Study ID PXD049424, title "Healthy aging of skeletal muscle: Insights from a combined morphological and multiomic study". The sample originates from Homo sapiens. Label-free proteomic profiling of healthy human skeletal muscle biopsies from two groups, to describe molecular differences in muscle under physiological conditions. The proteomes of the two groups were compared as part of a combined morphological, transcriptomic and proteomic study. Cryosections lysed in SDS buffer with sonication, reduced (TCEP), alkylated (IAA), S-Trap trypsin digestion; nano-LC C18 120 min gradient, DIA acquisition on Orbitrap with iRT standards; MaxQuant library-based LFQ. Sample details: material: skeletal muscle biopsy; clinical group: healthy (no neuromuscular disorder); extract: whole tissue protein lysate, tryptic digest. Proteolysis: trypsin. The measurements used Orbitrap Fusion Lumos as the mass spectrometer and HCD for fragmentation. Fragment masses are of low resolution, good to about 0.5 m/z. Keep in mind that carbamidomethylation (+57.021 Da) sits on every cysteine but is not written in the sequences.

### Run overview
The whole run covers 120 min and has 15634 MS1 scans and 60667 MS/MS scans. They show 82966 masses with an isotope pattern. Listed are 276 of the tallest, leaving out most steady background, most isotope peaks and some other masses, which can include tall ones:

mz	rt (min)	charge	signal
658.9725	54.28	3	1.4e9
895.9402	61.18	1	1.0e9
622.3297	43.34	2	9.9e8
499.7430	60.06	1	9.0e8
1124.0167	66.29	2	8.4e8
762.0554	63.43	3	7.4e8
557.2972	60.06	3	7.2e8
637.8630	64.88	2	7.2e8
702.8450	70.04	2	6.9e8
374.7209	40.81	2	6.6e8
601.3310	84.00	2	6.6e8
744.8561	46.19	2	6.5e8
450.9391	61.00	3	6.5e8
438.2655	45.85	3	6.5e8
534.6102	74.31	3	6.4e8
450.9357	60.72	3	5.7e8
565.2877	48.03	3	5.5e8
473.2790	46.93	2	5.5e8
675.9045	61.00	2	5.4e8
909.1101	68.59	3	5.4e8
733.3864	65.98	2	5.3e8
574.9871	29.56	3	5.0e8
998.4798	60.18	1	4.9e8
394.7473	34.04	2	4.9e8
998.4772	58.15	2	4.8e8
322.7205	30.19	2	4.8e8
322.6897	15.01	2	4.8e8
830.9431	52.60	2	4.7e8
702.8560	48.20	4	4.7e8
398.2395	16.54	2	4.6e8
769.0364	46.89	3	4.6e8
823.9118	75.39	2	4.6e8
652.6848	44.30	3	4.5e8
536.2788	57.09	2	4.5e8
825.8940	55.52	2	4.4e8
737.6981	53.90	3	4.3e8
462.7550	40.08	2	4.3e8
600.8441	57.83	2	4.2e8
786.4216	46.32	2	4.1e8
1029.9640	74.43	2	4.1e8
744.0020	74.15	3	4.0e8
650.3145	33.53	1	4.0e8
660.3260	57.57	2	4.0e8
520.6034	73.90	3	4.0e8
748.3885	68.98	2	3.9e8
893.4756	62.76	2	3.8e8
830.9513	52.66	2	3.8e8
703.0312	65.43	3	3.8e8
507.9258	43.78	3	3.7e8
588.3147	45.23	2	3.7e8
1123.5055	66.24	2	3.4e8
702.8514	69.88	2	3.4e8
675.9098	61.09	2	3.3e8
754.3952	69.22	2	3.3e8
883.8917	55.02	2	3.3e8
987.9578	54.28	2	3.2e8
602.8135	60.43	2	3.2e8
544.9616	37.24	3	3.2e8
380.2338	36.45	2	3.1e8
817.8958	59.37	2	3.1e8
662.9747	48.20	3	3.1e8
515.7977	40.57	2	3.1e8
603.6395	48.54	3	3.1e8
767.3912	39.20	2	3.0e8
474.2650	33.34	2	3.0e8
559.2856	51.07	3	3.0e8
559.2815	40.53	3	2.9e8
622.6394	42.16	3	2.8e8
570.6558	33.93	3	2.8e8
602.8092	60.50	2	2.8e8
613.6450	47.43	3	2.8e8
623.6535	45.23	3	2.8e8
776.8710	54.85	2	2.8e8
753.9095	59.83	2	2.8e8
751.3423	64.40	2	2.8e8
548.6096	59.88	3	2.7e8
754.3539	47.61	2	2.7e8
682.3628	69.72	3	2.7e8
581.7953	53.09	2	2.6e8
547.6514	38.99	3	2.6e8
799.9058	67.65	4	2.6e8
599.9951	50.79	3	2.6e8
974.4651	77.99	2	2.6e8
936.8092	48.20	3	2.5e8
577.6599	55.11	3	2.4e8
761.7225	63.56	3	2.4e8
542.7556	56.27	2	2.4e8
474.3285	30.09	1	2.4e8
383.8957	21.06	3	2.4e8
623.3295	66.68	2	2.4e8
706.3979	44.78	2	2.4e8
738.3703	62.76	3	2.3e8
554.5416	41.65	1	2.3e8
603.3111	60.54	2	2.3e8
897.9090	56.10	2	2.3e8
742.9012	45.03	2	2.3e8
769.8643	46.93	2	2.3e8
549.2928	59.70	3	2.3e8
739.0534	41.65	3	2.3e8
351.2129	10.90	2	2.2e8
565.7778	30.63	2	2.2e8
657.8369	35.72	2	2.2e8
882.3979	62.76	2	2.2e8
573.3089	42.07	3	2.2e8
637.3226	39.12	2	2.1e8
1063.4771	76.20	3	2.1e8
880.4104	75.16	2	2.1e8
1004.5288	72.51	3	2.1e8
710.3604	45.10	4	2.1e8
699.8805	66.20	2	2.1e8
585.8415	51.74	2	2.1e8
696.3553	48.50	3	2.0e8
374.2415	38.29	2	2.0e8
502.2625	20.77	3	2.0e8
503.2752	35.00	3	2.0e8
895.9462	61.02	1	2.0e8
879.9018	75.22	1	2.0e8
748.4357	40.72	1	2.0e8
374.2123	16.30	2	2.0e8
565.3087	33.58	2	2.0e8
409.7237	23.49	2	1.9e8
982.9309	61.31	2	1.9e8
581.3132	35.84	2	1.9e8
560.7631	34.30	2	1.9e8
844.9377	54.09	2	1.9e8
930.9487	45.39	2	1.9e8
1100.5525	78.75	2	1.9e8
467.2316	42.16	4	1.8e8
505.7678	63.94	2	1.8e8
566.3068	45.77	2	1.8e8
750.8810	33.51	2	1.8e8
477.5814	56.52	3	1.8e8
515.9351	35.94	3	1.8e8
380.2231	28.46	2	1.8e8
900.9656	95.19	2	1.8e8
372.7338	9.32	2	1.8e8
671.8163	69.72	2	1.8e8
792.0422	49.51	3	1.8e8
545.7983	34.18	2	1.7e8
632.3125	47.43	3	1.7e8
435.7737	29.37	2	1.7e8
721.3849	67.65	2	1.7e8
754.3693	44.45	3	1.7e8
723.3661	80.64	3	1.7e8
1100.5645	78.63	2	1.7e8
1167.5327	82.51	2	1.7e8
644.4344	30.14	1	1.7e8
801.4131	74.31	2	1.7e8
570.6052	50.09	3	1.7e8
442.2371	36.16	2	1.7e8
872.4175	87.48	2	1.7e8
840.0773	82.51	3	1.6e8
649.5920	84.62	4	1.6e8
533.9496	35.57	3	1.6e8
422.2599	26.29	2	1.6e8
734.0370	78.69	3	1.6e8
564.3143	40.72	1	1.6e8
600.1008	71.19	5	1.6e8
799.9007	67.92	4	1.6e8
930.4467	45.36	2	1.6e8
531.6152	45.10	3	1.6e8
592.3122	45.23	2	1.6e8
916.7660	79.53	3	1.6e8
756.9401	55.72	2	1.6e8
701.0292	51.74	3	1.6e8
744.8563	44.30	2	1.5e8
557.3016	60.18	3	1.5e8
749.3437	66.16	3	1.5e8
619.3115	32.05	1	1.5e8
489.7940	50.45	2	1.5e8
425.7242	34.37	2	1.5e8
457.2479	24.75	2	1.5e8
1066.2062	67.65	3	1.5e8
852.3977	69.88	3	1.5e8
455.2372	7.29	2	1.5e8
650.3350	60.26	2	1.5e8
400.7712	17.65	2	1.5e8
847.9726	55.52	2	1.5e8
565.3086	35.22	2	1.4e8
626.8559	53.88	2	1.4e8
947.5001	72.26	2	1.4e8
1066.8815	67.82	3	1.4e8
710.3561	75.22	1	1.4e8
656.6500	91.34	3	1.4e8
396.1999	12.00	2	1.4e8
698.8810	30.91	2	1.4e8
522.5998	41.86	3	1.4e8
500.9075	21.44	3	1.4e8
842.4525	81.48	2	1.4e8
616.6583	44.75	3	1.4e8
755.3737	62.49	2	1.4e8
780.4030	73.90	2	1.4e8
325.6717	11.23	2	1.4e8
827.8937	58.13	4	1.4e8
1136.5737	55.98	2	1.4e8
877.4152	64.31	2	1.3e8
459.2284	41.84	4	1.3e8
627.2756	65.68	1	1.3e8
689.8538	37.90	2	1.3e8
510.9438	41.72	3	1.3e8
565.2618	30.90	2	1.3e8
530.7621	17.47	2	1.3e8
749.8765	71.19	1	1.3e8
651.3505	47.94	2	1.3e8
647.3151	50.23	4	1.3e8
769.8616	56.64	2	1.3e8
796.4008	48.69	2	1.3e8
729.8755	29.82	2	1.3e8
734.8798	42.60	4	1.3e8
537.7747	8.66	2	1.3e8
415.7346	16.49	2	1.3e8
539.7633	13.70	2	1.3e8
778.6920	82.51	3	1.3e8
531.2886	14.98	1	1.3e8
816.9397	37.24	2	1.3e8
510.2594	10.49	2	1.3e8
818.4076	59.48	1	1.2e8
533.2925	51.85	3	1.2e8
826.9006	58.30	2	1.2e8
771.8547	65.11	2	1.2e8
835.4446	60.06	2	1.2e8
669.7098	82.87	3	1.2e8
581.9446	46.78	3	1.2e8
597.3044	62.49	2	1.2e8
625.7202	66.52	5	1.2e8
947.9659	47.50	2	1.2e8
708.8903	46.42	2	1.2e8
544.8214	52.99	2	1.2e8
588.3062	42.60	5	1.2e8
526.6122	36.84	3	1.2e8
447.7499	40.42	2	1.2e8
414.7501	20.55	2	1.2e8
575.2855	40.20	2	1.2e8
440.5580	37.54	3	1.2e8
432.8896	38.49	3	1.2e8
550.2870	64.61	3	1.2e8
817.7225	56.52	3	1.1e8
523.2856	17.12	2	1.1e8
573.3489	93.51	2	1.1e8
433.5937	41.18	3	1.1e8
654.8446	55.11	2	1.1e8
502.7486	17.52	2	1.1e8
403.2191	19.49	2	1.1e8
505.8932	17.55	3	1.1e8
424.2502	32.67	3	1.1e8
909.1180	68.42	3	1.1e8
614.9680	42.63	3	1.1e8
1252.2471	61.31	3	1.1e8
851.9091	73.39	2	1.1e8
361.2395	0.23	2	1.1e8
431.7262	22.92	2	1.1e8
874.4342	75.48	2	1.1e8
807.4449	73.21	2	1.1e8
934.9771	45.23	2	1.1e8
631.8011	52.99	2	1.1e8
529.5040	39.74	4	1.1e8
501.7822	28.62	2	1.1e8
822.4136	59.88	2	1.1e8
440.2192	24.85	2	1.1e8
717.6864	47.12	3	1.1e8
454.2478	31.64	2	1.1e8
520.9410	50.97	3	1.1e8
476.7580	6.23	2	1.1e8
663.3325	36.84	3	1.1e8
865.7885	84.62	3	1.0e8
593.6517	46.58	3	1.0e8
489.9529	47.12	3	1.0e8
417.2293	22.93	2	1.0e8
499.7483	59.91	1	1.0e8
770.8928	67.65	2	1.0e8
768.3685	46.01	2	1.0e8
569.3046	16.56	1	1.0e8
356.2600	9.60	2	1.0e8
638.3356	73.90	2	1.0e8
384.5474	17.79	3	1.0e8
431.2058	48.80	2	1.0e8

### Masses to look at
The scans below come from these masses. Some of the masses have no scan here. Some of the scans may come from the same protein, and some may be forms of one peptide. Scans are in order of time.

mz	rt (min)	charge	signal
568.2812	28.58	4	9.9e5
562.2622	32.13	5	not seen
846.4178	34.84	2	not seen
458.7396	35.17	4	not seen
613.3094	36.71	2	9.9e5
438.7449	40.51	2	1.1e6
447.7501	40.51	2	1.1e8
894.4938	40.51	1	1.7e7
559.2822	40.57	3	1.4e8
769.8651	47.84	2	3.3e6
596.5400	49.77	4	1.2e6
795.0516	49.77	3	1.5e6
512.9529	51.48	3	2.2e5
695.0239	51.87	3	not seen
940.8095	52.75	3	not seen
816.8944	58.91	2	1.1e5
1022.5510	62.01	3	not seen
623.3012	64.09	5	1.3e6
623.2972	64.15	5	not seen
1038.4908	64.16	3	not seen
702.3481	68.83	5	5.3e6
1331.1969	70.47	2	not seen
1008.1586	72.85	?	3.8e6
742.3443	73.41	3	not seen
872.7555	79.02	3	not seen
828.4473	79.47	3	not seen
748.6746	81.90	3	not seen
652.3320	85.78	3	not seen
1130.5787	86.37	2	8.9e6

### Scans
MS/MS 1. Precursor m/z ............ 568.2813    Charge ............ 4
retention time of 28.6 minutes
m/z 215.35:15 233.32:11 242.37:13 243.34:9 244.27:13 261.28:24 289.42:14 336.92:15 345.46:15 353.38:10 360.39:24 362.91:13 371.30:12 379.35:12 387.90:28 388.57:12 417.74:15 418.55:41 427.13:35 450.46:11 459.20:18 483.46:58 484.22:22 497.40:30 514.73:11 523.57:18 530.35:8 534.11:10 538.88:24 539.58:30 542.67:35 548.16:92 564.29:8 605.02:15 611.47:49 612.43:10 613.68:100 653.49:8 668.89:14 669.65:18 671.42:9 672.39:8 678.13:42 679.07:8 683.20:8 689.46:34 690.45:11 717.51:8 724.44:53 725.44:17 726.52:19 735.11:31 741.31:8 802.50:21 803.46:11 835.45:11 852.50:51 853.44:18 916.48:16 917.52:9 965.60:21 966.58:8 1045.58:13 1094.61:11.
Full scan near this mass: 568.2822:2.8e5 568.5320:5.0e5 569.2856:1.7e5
Leading candidate: KKMEGDLNEMEIQLNHANR
Chance of being right: 0.99
Source protein: Myosin-2 (MYH2, Q9UKX2) (or a close relative)
Peaks accounted for:
b6(2+)	345.46
y3 or a3	360.39
y6(2+)	362.91
b3-NH3	371.30
y8(2+)	483.46
y4	497.40
b9(2+)	523.57
y9(2+)	548.16
y5	611.47
y5 M+1	612.43
y10(2+)	613.68
b11(2+)	653.49
b6-H2O	671.42
y11(2+)	678.13
b6	689.46
b6 M+1	690.45
y6	724.44
y6 M+1	725.44
y12(2+)	735.11
b7	802.50
b7 M+1	803.46
y7-NH3	835.45
y7	852.50
y7 M+1	853.44
b8	916.48
b8 M+1	917.52
y8	965.60
y8 M+1	966.58
b9	1045.58
y9	1094.61

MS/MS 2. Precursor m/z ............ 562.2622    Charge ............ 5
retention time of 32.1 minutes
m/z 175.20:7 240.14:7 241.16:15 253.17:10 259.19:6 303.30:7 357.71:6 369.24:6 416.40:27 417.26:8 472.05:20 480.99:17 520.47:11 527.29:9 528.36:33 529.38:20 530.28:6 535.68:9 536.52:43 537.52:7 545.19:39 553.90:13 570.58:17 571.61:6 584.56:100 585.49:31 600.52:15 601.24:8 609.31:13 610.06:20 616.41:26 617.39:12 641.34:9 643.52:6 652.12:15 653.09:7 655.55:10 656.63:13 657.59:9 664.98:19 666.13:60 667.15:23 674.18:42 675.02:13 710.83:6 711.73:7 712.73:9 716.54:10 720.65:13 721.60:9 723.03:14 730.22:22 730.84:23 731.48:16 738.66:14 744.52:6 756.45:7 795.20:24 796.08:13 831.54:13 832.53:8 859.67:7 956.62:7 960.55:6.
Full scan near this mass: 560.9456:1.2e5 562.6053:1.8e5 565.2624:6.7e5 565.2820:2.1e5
Leading candidate: HDCDLLREQYEEEQESKAELQR with an M+2 precursor
Chance of being right: 0.90
Next best: HDCDLLREQ[Deamidated]YEEEQESKAELQR with an M+1 precursor, probability 0.05
Source protein: Myosin-2 (MYH2, Q9UKX2)
Peaks accounted for (top candidate):
y1	175.20
b2	253.17
y2	303.30
y3	416.40
y3 M+1	417.26
y8(2+)	480.99
b8(2+)	520.47
y4-H2O	527.29
b4	528.36
y4	545.19
b9(2+)	584.56
y5	616.41
y5 M+1	617.39
b5	641.34
b10(2+)	666.13
y11(2+)	674.18
y12(2+)	738.66
y6	744.52
b12(2+)	795.20
y7	831.54
y7 M+1	832.53
b13(2+)	859.67
y8	960.55

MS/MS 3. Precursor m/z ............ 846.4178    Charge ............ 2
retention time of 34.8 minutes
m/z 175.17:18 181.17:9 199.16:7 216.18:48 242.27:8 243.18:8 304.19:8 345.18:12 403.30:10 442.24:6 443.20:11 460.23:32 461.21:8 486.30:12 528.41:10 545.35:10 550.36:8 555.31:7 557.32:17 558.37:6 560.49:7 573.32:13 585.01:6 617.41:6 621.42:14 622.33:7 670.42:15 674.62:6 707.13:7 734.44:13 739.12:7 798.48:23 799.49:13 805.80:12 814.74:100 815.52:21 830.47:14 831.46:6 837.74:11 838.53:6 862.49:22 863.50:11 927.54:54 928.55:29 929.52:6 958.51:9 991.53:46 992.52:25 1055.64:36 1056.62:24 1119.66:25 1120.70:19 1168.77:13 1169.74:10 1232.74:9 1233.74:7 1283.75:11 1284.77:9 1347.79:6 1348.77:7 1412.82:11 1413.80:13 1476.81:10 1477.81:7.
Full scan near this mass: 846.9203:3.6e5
Leading candidate: SQEDLKEQLAM[Oxidation]VER
Chance of being right: 0.99
Source protein: Myosin-2 (MYH2, Q9UKX2) (or a close relative)
Peaks accounted for:
y1	175.17
b2-NH3	199.16
b2	216.18
y2	304.19
b3	345.18
y3	403.30
b4-H2O	442.24
b4-NH3	443.20
b4	460.23
b4 M+1	461.21
a5	545.35
y4	550.36
b5-H2O	555.31
y9(2+)	560.49
b5	573.32
y5	621.42
y5 M+1	622.33
y11(2+)	674.62
y6	734.44
y12(2+)	739.12
b7	830.47
b7 M+1	831.46
precursor-H2O(2+)	837.74
y7	862.49
y7 M+1	863.50
b8	958.51
y8	991.53
y8 M+1	992.52
y9	1119.66
y9 M+1	1120.70
y10	1232.74
y10 M+1	1233.74
y11	1347.79
y12	1476.81
y12 M+1	1477.81

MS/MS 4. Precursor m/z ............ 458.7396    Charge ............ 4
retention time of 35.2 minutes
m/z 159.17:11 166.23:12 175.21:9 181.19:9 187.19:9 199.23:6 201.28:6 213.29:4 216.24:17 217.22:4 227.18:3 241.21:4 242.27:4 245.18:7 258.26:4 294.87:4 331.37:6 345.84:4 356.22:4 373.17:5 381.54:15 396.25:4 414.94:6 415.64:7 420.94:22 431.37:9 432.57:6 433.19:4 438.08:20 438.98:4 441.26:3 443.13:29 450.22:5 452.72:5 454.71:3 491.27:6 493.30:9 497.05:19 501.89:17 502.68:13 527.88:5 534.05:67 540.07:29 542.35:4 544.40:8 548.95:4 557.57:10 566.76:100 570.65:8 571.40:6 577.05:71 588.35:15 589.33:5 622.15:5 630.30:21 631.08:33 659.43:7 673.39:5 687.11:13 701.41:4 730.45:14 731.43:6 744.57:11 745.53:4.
Compared with scan 3, this peptide measures about 140.11 Da heavier. Recurring here: scan 3's b2 and y1. Shifted by that mass, divided by the ion's charge: scan 3's y9(2+) to 630.30 (y10(2+) here), y11(2+) to 744.57 (y12(2+) here).
Leading candidate: SQEDLKEQLAMVERR
Chance of being right: 0.99
Source protein: Myosin-2 (MYH2, Q9UKX2) (or a close relative)
Peaks accounted for:
y2(2+)	166.23
y1	175.21
b2	216.24
y2	331.37
y10(3+)	420.94
y7(2+)	438.08
b4-NH3 or y3-NH3	443.13
y8(2+)	501.89
y9(2+)	566.76
y10(2+)	630.30
y11(2+) or b12(2+)	687.11
b6	701.41
y12(2+)	744.57

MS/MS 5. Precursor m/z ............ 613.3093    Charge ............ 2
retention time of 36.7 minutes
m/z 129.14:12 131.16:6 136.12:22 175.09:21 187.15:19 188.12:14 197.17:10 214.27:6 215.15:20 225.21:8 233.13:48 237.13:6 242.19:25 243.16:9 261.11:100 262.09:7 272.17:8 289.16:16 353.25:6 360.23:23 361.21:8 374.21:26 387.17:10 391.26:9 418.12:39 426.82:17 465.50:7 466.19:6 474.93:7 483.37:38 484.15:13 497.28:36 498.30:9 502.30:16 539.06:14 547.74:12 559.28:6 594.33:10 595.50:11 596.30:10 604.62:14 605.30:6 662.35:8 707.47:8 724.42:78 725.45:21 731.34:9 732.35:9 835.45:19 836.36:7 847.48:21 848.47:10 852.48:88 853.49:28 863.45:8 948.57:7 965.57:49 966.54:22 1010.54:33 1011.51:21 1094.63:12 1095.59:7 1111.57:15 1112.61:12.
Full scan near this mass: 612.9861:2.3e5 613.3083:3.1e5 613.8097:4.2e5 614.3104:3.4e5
Compared with scan 1, the neutral mass is about 1044.49 Da lighter. Shared peaks include scan 1's y4, y6, y7, y8, y8(2+), y9 and y9(2+).
Leading candidate: MEIQLNHANR
Chance of being right: 0.99
Source protein: Myosin-2 (MYH2, Q9UKX2) (or a close relative)
Peaks accounted for:
y1	175.09
a2	233.13
b2	261.11
y2-NH3	272.17
y2	289.16
y3	360.23
y3 M+1	361.21
b3	374.21
y7(2+)	426.82
y8(2+)	483.37
y4	497.28
y4 M+1	498.30
b4	502.30
y9(2+)	547.74
y5-NH3	594.33
precursor-H2O(2+)	604.62
y6-NH3	707.47
y6	724.42
y6 M+1	725.45
y7-NH3	835.45
y7-NH3 M+1	836.36
y7	852.48
y7 M+1	853.49
y8-NH3	948.57
y8	965.57
y8 M+1	966.54
y9	1094.63
y9 M+1	1095.59

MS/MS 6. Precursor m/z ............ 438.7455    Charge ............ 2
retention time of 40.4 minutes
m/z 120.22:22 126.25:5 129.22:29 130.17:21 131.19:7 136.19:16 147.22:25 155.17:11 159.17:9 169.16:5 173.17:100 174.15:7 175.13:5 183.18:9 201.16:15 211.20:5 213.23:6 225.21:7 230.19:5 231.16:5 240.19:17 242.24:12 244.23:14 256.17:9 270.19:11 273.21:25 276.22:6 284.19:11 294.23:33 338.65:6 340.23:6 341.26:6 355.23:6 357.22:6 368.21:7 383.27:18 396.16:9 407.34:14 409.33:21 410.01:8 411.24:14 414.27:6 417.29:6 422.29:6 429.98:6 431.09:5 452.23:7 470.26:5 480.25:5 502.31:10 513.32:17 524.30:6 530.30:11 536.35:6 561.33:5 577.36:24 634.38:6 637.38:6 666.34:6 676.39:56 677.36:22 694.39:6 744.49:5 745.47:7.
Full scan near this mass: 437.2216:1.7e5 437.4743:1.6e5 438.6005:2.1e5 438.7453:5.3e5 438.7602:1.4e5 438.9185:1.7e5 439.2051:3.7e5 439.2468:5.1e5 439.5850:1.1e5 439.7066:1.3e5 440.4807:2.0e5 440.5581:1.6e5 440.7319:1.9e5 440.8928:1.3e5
Leading candidate: SLGT[Dehydrated]ELFK
Chance of being right: 0.45
Next best: S[Dehydrated]LGTELFK, probability 0.25
Source protein: Myosin-2 (MYH2, Q9UKX2), if the peptide is right
Peaks accounted for (top candidate):
imm F	120.22
y1-H2O	129.22
y1	147.22
a2	173.17
b2-H2O	183.18
b2	201.16
a3	230.19
b3-H2O	240.19
y2-H2O	276.22
y2	294.23
b4	341.26
y3	407.34
b5-H2O	452.23
b5	470.26
y4	536.35
y6	676.39
y6 M+1	677.36

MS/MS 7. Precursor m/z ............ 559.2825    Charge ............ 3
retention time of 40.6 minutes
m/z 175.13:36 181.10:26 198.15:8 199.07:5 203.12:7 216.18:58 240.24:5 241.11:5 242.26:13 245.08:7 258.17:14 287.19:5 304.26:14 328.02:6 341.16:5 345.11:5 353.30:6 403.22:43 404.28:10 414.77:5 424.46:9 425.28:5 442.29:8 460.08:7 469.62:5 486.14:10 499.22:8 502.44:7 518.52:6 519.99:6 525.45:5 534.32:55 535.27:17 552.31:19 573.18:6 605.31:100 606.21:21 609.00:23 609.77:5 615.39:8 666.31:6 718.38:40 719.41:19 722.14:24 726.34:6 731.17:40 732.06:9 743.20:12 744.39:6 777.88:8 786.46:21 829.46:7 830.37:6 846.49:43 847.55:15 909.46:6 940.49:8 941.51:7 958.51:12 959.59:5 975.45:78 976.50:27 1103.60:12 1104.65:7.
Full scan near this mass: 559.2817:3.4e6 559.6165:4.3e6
Compared with scan 3, the neutral mass is about 16.00 Da lighter. Shared peaks include scan 3's b2, b3, b4, b5, y1, y2 and y3. Moved by the same mass: that scan's y4 to 534.32, y5 to 605.31, y6 to 718.38, y7 to 846.49, y8 to 975.45.
Leading candidate: SQEDLKEQLAMVER
Chance of being right: 0.99
Source protein: Myosin-2 (MYH2, Q9UKX2) (or a close relative)
Peaks accounted for:
y1	175.13
b2-H2O	198.15
b2	216.18
y2	304.26
b3	345.11
y3	403.22
y3 M+1	404.28
y7-H2O(2+)	414.77
b4	460.08
y4	534.32
y4 M+1	535.27
y9(2+)	552.31
b5	573.18
y5	605.31
y5 M+1	606.21
y10(2+)	609.00
y11(2+)	666.31
y6	718.38
y6 M+1	719.41
y12(2+)	731.17
y7-NH3	829.46
y7	846.49
y7 M+1	847.55
b8-H2O	940.49
b8 or y8-NH3	958.51
y8	975.45
y8 M+1	976.50
y9	1103.60
y9 M+1	1104.65

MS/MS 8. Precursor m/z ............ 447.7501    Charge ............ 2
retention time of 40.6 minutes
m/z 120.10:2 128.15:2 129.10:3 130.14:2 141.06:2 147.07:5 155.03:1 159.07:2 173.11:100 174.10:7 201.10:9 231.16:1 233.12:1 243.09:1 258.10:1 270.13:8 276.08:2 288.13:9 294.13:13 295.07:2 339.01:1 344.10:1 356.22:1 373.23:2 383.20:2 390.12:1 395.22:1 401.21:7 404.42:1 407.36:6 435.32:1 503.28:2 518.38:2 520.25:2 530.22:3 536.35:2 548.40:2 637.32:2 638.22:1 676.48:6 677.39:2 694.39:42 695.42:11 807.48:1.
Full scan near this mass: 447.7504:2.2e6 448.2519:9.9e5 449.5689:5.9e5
Leading candidate: SLGTELFK
Chance of being right: 0.99
Source protein: Myosin-2 (MYH2, Q9UKX2)
Peaks accounted for:
y1-H2O	129.10
y1	147.07
a2	173.11
b2	201.10
y2	294.13
y3	407.36
y5	637.32
y5 M+1	638.22
y6-H2O	676.48
y6	694.39
y6 M+1	695.42

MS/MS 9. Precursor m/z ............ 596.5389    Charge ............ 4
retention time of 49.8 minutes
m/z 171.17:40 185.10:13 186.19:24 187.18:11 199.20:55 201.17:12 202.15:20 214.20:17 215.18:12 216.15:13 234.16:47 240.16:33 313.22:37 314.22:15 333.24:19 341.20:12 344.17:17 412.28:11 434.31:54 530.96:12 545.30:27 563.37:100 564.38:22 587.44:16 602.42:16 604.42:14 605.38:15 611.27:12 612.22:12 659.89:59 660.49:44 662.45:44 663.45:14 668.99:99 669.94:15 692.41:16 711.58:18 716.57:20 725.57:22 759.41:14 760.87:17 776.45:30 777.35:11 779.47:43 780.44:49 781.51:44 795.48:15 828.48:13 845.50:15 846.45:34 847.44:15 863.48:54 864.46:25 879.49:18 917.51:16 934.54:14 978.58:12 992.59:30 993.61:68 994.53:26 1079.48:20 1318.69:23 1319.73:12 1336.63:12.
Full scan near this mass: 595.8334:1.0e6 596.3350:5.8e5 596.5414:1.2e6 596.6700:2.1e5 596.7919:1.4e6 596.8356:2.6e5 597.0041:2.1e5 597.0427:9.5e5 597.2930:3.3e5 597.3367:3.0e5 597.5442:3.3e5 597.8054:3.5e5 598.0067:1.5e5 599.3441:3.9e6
Leading candidate: EKSEMKMEIDDLASNVETVSK
Chance of being right: 0.99
Source protein: Myosin-2 (MYH2, Q9UKX2)
Peaks accounted for:
y2-H2O	216.15
y2	234.16
b2-H2O	240.16
y3	333.24
y4	434.31
y5-H2O	545.30
y5	563.37
y5 M+1	564.38
b10-H2O(2+)	602.42
b5	605.38
b10(2+)	611.27
b11-H2O(2+)	659.89
y6	662.45
y6 M+1	663.45
b11(2+)	668.99
b12-H2O(2+)	716.57
b12(2+)	725.57
y7-NH3	759.41
b13(2+) or y14(2+)	760.87
y7	776.45
y7 M+1	777.35
b14-H2O(2+)	795.48
y8-H2O	845.50
b7-H2O or y8-NH3	846.45
y8	863.48
y9-NH3	917.51
y9	934.54
b8	993.61
b8 M+1	994.53
b11	1336.63

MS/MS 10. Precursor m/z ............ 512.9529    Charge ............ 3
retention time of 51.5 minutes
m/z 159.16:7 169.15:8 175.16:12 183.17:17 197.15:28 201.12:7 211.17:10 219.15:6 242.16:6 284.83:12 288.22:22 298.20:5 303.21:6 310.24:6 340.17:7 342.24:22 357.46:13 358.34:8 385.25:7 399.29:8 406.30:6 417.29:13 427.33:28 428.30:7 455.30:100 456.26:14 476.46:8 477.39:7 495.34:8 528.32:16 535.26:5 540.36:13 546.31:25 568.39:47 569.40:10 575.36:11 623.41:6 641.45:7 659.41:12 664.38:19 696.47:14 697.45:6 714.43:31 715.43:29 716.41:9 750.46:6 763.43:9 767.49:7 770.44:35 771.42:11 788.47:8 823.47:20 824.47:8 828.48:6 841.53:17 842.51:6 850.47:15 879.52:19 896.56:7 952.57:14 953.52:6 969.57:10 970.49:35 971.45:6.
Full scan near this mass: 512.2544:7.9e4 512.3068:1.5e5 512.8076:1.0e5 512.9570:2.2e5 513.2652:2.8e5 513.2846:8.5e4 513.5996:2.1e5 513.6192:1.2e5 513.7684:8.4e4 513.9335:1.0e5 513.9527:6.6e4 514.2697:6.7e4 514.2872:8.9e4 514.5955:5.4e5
Leading candidate: none found

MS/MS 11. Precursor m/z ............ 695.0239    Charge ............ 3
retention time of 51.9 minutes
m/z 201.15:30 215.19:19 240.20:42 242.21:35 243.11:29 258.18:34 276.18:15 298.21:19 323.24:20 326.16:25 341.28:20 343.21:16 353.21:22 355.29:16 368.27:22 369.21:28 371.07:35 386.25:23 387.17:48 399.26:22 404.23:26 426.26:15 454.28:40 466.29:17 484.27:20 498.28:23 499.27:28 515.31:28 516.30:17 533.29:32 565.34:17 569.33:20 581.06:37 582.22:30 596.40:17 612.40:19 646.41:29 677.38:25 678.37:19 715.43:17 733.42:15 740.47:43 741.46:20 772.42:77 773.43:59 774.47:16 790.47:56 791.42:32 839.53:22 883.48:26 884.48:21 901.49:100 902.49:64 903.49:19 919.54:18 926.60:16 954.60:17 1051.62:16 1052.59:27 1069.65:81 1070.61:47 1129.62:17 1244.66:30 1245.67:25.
Leading candidate: none found

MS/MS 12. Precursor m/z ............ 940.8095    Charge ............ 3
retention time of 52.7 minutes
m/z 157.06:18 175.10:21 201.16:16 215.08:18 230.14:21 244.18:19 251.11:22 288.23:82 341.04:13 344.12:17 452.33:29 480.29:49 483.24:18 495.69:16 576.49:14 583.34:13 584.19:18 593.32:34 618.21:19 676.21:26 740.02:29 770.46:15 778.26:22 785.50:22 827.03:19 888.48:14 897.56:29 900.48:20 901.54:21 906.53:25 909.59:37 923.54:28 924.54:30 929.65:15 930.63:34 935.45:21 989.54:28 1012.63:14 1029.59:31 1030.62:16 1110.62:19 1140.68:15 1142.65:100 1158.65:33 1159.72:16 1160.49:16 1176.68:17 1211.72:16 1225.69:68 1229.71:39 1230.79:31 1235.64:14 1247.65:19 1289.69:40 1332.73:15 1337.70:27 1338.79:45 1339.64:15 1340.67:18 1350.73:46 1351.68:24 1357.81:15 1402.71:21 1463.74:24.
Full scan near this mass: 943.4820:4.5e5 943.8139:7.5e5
Leading candidate: unassigned

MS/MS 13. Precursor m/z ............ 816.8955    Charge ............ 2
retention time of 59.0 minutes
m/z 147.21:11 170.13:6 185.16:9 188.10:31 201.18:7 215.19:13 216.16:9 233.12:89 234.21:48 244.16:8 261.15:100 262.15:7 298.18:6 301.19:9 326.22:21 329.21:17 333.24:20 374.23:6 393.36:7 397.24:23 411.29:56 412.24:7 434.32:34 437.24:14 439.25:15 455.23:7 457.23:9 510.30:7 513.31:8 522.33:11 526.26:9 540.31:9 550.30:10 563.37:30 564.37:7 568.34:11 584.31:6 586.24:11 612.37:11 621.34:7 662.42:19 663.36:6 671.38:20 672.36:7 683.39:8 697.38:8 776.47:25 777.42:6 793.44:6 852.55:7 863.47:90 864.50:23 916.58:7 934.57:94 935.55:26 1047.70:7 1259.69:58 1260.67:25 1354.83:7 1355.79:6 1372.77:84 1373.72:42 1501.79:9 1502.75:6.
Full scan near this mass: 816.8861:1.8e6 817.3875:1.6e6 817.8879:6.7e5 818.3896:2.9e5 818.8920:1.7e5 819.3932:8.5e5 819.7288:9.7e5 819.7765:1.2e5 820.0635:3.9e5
Leading candidate: MEID[Dehydrated]DLASNVETVSK
Chance of being right: 0.45
Next best: MEIDD[Dehydrated]LASNVETVSK, probability 0.45
Source protein: Myosin-2 (MYH2, Q9UKX2)
Peaks accounted for (top candidate):
y1	147.21
a2	233.12
y2	234.21
b2-NH3	244.16
b2	261.15
y3	333.24
b3	374.23
y4	434.32
y5	563.37
y5 M+1	564.37
b5-H2O	568.34
b5	586.24
y12-H2O(2+)	621.34
y6	662.42
y6 M+1	663.36
a6	671.38
y7	776.47
y7 M+1	777.42
y8	863.47
y8 M+1	864.50
y9-H2O	916.58
y9	934.57
y9 M+1	935.55
y10	1047.70
y12	1259.69
y12 M+1	1260.67
y13-H2O	1354.83
y13	1372.77
y13 M+1	1373.72
y14	1501.79
y14 M+1	1502.75

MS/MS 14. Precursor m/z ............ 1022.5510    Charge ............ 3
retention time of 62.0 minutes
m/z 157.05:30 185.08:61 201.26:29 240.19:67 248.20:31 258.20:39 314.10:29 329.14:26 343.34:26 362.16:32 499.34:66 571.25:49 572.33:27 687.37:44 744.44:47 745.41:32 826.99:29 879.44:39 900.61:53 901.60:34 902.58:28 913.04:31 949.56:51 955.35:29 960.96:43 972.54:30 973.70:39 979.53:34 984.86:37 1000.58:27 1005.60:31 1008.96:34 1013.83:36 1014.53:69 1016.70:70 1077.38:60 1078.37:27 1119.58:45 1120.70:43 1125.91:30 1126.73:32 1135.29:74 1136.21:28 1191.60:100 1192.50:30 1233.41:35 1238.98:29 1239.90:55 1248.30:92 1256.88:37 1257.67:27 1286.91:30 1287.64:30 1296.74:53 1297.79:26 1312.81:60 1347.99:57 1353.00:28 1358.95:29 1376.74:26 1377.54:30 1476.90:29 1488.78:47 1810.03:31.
Leading candidate: IAEQELLDASERVQ[Deamidated]LLHTQNTSLINTK
Chance of being right: 0.40
Next best: IAEQELLDASERVQLLHTQN[Deamidated]TSLINTK, probability 0.15; IAEQELLDASERVQLLHTQ[Deamidated]NTSLINTK, probability 0.10; IAEQELLDASERVQLLHTQNTSLIN[Deamidated]TK, probability 0.05
Source protein: Myosin-2 (MYH2, Q9UKX2) (or a close relative), if the peptide is right
Peaks accounted for (top candidate):
a2	157.05
b2	185.08
y2	248.20
b3	314.10
y3	362.16
b5 or y15(3+)	571.25
b22(3+) or y22-NH3(3+)	826.99
y25-H2O(3+) or a9	955.35
y26(3+)	984.86
y9-H2O	1000.58
precursor-H2O(3+)	1016.70
y19(2+)	1077.38
y10	1119.58
y20(2+)	1135.29
y21(2+)	1191.60
b22(2+)	1239.90
y22(2+)	1248.30
y11	1256.88
b23-NH3(2+) or b23-H2O(2+)	1287.64
y23(2+)	1312.81
b24(2+)	1353.00
y24(2+)	1376.74
y26(2+)	1476.90
b16	1810.03

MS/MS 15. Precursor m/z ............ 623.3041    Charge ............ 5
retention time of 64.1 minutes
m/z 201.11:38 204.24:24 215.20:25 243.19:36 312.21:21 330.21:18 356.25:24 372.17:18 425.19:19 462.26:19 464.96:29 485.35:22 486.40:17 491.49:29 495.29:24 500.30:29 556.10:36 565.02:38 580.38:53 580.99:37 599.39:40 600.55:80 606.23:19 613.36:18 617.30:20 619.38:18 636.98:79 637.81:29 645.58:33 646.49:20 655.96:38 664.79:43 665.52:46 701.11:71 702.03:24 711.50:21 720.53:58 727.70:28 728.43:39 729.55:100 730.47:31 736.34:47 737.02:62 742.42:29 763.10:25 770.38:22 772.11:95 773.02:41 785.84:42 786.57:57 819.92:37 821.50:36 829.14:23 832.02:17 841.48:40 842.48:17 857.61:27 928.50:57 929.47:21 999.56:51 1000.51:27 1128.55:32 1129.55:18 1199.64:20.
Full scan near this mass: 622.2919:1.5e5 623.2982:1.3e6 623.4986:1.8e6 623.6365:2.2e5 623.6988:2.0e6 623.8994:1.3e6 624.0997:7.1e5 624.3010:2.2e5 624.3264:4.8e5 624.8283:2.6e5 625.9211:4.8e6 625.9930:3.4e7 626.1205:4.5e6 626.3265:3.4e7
Leading candidate: KQVEQEKCELQAALEEAEASLEHEEGK
Chance of being right: 0.50
Next best: KQVEQEKCEIQAALEEAEASLEHEEGK, probability 0.50
Source protein: Myosin-2 (MYH2, Q9UKX2) (or a close relative)
Peaks accounted for (top candidate):
y2	204.24
b4(2+)	243.19
b3	356.25
y4	462.26
y8(2+)	464.96
b4	485.35
y9(2+)	500.30
y10(2+)	565.02
b9(2+)	580.38
y5	599.39
y11(2+)	600.55
b5	613.36
b10(2+)	636.98
b11(2+)	701.11
y6	728.43
y13(2+)	729.55
b12(2+)	736.34
b6	742.42
b13-H2O(2+)	763.10
b13(2+)	772.11
y14(2+)	785.84
y15(2+)	821.50
y7	841.48
y7 M+1	842.48
y8	928.50
y8 M+1	929.47
y9	999.56
y9 M+1	1000.51
y10	1128.55
y10 M+1	1129.55
y11	1199.64

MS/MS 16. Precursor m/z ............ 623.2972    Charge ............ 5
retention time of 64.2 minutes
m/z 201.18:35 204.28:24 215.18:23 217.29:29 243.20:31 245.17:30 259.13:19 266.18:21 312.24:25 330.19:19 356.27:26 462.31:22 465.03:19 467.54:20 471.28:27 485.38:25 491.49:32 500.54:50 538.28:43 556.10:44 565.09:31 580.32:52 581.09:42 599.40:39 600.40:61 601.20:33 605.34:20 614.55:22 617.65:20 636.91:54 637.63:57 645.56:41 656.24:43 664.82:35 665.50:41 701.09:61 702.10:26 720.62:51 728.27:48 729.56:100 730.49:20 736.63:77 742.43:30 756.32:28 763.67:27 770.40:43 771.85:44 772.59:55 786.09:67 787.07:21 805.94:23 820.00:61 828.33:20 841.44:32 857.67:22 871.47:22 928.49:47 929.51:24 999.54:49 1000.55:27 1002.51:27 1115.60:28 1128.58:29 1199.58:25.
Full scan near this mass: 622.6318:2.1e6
Leading candidate: KQVEQEKCELQAALEEAEASLEHEEGK
Chance of being right: 0.45
Next best: KQVEQEKCEIQAALEEAEASLEHEEGK, probability 0.45
Source protein: Myosin-2 (MYH2, Q9UKX2) (or a close relative)
Peaks accounted for (top candidate):
y2	204.28
b4(2+)	243.20
b3	356.27
y4	462.31
y8(2+)	465.03
b4	485.38
b9(2+)	580.32
y5	599.40
y11(2+)	600.40
y17(3+)	614.55
b10(2+)	636.91
b11(2+)	701.09
y6	728.27
y13(2+)	729.56
b12(2+)	736.63
b6	742.43
b13(2+)	771.85
y14(2+)	786.09
b14(2+) or y22-H2O(3+)	828.33
y7	841.44
y8	928.49
y8 M+1	929.51
y9	999.54
y9 M+1	1000.55
a8	1002.51
y10	1128.58
y11	1199.58

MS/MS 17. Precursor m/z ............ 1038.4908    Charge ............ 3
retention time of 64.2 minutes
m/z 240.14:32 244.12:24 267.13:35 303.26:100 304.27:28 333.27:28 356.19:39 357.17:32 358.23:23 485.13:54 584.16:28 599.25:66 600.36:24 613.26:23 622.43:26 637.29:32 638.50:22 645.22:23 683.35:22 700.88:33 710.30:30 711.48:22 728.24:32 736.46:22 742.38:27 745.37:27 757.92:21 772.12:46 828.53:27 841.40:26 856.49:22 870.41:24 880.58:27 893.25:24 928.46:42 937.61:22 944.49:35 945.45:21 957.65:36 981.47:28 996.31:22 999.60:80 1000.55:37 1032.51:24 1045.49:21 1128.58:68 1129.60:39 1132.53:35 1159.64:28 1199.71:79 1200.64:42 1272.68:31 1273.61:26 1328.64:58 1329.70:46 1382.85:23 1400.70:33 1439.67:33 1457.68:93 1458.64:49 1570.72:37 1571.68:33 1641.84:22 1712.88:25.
Leading candidate: KQVEQEKCELQAALEEAEASLEHEEGK with an M+1 precursor
Chance of being right: 0.85
Source protein: Myosin-2 (MYH2, Q9UKX2) (or a close relative)
Peaks accounted for:
b2-NH3	240.14
y3	333.27
b3	356.19
y5	599.25
y5 M+1	600.36
b5	613.26
b10(2+)	637.29
b11(2+)	700.88
y6-H2O	710.30
y6	728.24
b12(2+)	736.46
b6	742.38
b13(2+)	772.12
b14(2+)	828.53
y7	841.40
b7	870.41
b15(2+)	893.25
y8	928.46
b16(2+)	957.65
y9-H2O	981.47
y9	999.60
y9 M+1	1000.55
precursor-H2O(3+)	1032.51
y10	1128.58
y10 M+1	1129.60
b9	1159.64
y11	1199.71
y11 M+1	1200.64
b10	1272.68
b10 M+1	1273.61
y12	1328.64
y12 M+1	1329.70
b11	1400.70
y13	1457.68
y13 M+1	1458.64
y14	1570.72
y14 M+1	1571.68
y15	1641.84
y16	1712.88

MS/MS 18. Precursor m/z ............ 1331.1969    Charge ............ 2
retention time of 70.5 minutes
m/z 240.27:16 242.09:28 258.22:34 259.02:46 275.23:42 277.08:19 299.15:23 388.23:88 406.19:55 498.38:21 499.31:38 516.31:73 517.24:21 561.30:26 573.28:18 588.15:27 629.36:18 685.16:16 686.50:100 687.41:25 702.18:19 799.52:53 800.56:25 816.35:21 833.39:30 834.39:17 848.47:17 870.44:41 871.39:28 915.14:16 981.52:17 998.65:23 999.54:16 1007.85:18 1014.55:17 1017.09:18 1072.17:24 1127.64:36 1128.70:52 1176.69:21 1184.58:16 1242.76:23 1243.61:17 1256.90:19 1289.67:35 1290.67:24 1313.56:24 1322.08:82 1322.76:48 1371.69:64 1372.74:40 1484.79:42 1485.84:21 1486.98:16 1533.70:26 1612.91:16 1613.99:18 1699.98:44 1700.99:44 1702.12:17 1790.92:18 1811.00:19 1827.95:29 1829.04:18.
Leading candidate: EFEISNLQSKIEDEQALGIQLQK with an M+1 precursor
Chance of being right: 0.95
Source protein: Myosin-2 (MYH2, Q9UKX2)
Peaks accounted for:
b2-H2O	259.02
y2	275.23
b2	277.08
y3	388.23
b3	406.19
y4-H2O	498.38
y4-NH3	499.31
y4	516.31
y4 M+1	517.24
b5-H2O	588.15
y5	629.36
y6 or y12(2+)	686.50
b6-H2O	702.18
y7	799.52
y7 M+1	800.56
b7-NH3	816.35
b7	833.39
b7 M+1	834.39
y8	870.44
y8 M+1	871.39
y9-NH3	981.52
y9	998.65
y9 M+1	999.54
y10	1127.64
b10	1176.69
y11	1242.76
y11 M+1	1243.61
b11	1289.67
b11 M+1	1290.67
precursor-H2O(2+)	1322.08
y12	1371.69
y12 M+1	1372.74
y13	1484.79
y13 M+1	1485.84
b13	1533.70
y14	1612.91
y14 M+1	1613.99
y15	1699.98
y15 M+1	1700.99
b15	1790.92
y16-NH3	1811.00
y16	1827.95
y16 M+1	1829.04

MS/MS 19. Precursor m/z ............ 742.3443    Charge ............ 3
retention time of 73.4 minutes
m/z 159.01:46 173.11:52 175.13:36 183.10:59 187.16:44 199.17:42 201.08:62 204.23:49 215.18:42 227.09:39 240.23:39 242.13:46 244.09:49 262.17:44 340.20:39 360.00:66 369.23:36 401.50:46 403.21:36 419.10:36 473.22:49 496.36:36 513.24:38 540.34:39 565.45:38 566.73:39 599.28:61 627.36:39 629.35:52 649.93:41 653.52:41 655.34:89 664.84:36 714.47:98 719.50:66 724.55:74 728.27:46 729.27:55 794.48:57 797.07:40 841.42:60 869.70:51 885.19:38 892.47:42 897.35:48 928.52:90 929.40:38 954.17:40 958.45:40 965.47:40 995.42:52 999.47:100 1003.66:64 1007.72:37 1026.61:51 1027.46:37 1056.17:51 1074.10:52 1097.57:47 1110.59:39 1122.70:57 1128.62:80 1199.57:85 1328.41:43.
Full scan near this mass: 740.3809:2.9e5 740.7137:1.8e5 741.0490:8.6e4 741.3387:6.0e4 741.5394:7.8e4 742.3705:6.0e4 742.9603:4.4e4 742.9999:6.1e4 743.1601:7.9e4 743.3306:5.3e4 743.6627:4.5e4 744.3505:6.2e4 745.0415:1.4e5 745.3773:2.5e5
Leading candidate: CE[Dehydrated]LQAALEEAEASLEHEEGK
Chance of being right: 0.30
Next best: CE[Dehydrated]IQAALEEAEASLEHEEGK, probability 0.30; CELQAALE[Dehydrated]EAEASLEHEEGK, probability 0.05
Source protein: Myosin-2 (MYH2, Q9UKX2) (or a close relative), if the peptide is right
Peaks accounted for (top candidate):
y2	204.23
a2	244.09
b4	513.24
y5	599.28
b6	655.34
y12(2+)	664.84
y6	728.27
y13(2+)	729.27
y7	841.42
b8	897.35
y8	928.52
y8 M+1	929.40
y9	999.47
b10	1097.57
y10	1128.62
y11	1199.57

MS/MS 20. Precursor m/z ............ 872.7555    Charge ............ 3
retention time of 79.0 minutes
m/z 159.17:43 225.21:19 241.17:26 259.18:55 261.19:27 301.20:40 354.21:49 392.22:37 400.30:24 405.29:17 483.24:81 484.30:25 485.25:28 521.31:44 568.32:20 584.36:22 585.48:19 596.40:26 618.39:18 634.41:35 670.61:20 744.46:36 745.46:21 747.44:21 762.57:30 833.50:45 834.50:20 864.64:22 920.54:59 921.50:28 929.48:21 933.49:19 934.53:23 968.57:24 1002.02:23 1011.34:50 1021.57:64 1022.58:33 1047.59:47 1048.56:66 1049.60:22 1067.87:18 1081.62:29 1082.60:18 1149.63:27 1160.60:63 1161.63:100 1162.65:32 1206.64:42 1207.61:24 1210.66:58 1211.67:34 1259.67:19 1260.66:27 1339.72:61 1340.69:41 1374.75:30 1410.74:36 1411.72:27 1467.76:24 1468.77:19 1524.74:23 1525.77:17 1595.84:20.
Leading candidate: ELEEISERLE[Dehydrated]EAGGATSAQIEMNK
Chance of being right: 0.25
Next best: ELEEISERLEE[Dehydrated]AGGATSAQIEMNK, probability 0.15; ELEEIS[Dehydrated]ERLEEAGGATSAQIEMNK, probability 0.10; ELE[Dehydrated]EISERLEEAGGATSAQIEMNK, probability 0.10
Source protein: Myosin-2 (MYH2, Q9UKX2) (or a close relative), if the peptide is right
Peaks accounted for (top candidate):
b2-H2O	225.21
y2	261.19
b3-H2O	354.21
y3	392.22
b4-H2O	483.24
b4-H2O M+1	484.30
y4	521.31
b5-H2O or y17(3+)	596.40
y5	634.41
b11(2+)	670.61
y6-H2O	744.46
y6	762.57
y7	833.50
y7 M+1	834.50
y8	920.54
y8 M+1	921.50
b8-H2O	968.57
y19(2+)	1002.02
y9	1021.57
y9 M+1	1022.58
b20(2+)	1048.56
b9-H2O	1081.62
y11	1149.63
y12	1206.64
y12 M+1	1207.61
b10	1210.66
b10 M+1	1211.67
y13-H2O	1259.67
y13-NH3	1260.66
b11	1339.72
b11 M+1	1340.69
b12	1410.74
b12 M+1	1411.72
b13	1467.76
b13 M+1	1468.77
b14	1524.74
b14 M+1	1525.77
b15	1595.84

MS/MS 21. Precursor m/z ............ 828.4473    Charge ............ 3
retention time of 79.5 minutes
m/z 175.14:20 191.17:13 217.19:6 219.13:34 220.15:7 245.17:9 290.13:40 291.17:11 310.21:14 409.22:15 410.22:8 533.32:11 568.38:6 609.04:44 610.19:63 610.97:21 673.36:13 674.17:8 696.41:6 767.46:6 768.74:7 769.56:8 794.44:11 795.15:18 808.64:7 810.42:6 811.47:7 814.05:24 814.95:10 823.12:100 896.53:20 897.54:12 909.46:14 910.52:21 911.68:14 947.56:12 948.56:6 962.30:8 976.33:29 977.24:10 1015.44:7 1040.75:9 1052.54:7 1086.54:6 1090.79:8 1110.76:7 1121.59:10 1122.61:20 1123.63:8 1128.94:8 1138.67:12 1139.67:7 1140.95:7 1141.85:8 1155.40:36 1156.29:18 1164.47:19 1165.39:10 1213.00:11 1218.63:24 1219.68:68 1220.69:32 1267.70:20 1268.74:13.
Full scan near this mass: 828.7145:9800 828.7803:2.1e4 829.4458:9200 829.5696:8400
Leading candidate: RANLLQAEIEELRATLEQTER
Chance of being right: 0.99
Source protein: Myosin-2 (MYH2, Q9UKX2) (or a close relative)
Peaks accounted for:
y1	175.14
y4	533.32
b5	568.38
y10(2+)	609.04
y11(2+)	673.36
b6	696.41
b7	767.46
y13(2+)	794.44
b8	896.53
b8 M+1	897.54
y8	947.56
y8 M+1	948.56
b17(2+)	976.33
y17(2+)	1015.44
y9-NH3	1086.54
b19(2+)	1090.79
y19(2+)	1128.94
b10	1138.67
b10 M+1	1139.67
b20(2+)	1155.40
y20(2+)	1164.47
b11	1267.70
b11 M+1	1268.74

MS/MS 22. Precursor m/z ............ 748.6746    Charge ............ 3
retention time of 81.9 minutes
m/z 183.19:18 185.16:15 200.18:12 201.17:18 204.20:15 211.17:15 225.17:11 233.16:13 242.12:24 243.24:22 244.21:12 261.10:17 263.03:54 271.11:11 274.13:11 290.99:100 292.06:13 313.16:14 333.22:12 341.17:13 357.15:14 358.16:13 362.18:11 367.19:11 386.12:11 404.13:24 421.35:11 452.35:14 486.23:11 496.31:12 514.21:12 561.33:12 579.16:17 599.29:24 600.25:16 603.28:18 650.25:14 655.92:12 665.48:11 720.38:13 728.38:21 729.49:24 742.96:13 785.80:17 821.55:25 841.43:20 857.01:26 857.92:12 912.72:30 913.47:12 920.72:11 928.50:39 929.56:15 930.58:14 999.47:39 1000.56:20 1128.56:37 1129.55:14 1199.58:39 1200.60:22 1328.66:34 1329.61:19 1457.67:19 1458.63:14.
Leading candidate: unidentified

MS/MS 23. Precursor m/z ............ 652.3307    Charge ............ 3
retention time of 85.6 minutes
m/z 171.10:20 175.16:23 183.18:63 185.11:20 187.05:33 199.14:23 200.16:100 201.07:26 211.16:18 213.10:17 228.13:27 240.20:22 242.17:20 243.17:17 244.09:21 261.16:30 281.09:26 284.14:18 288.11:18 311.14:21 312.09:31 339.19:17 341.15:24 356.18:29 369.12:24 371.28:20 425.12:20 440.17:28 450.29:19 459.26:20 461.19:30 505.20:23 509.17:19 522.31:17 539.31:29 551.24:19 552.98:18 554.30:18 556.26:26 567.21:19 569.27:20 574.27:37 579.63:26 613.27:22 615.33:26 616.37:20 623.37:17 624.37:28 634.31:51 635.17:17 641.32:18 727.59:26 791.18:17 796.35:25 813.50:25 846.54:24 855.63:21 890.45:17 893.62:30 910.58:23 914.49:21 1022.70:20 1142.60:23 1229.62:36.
Leading candidate: NLQQEISDLTE[Dehydrated]QIAEGGK
Chance of being right: 0.65
Next best: NLQQEISDLT[Dehydrated]EQIAEGGK, probability 0.10; NLQQEISD[Dehydrated]LTEQIAEGGK, probability 0.05
Source protein: Myosin-2 (MYH2, Q9UKX2) (or a close relative)
Peaks accounted for (top candidate):
a2	200.16
b2	228.13
y3-NH3	244.09
y3	261.16
b3-NH3	339.19
b3	356.18
y5	461.19
y6-H2O	556.26
y6	574.27
b5	613.27
y12(2+)	615.33
b7-NH3 or y8-NH3	796.35
y8 or b7	813.50
y9	914.49
y11 or b10	1142.60
y12	1229.62

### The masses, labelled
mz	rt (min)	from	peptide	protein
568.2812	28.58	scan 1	KKMEGDLNEMEIQLNHANR	MYH2 (or a close relative)
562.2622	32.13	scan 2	HDCDLLREQYEEEQESKAELQR with an M+2 precursor	MYH2
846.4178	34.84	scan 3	SQEDLKEQLAM[Oxidation]VER	MYH2 (or a close relative)
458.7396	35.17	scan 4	SQEDLKEQLAMVERR	MYH2 (or a close relative)
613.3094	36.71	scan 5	MEIQLNHANR	MYH2 (or a close relative)
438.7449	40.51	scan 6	SLGT[Dehydrated]ELFK (only a guess)	MYH2, if the peptide is right
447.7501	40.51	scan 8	SLGTELFK	MYH2
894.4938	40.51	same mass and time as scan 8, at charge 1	SLGTELFK	MYH2
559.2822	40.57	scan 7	SQEDLKEQLAMVER	MYH2 (or a close relative)
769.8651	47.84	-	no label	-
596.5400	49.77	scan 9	EKSEMKMEIDDLASNVETVSK	MYH2
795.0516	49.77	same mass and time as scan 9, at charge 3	EKSEMKMEIDDLASNVETVSK	MYH2
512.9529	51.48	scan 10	no label	-
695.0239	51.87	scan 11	no label	-
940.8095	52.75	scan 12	no label	-
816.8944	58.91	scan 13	MEID[Dehydrated]DLASNVETVSK (site uncertain)	MYH2
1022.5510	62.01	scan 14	IAEQELLDASERVQ[Deamidated]LLHTQNTSLINTK (only a guess)	MYH2 (or a close relative), if the peptide is right
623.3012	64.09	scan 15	KQVEQEKCELQAALEEAEASLEHEEGK (I or L uncertain)	MYH2 (or a close relative)
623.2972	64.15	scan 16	KQVEQEKCELQAALEEAEASLEHEEGK (I or L uncertain)	MYH2 (or a close relative)
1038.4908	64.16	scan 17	KQVEQEKCELQAALEEAEASLEHEEGK with an M+1 precursor	MYH2 (or a close relative)
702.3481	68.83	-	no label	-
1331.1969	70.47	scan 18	EFEISNLQSKIEDEQALGIQLQK with an M+1 precursor	MYH2
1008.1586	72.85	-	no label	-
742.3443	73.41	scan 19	CE[Dehydrated]LQAALEEAEASLEHEEGK (only a guess)	MYH2 (or a close relative), if the peptide is right
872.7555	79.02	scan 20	ELEEISERLE[Dehydrated]EAGGATSAQIEMNK (only a guess)	MYH2 (or a close relative), if the peptide is right
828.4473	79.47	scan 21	RANLLQAEIEELRATLEQTER	MYH2 (or a close relative)
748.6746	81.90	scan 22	no label	-
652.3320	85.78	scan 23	NLQQEISDLTE[Dehydrated]QIAEGGK (site uncertain)	MYH2 (or a close relative)
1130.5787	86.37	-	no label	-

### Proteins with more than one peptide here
- Scans 1, 2, 3, 4, 5, 7, 8, 9, 13, 15, 16, 17, 18, 21 and 23: 12 peptides of Myosin-2 (MYH2, Q9UKX2). These scans cover residues 1090-1112, 1226-1246, 1344-1365, 1482-1489, 1510-1527, 1537-1563, 1622-1640 and 1669-1703 of its 1941 residues. 7 of the peptides could also come from a close relative. Scans 6, 14, 19 and 20 may belong here too.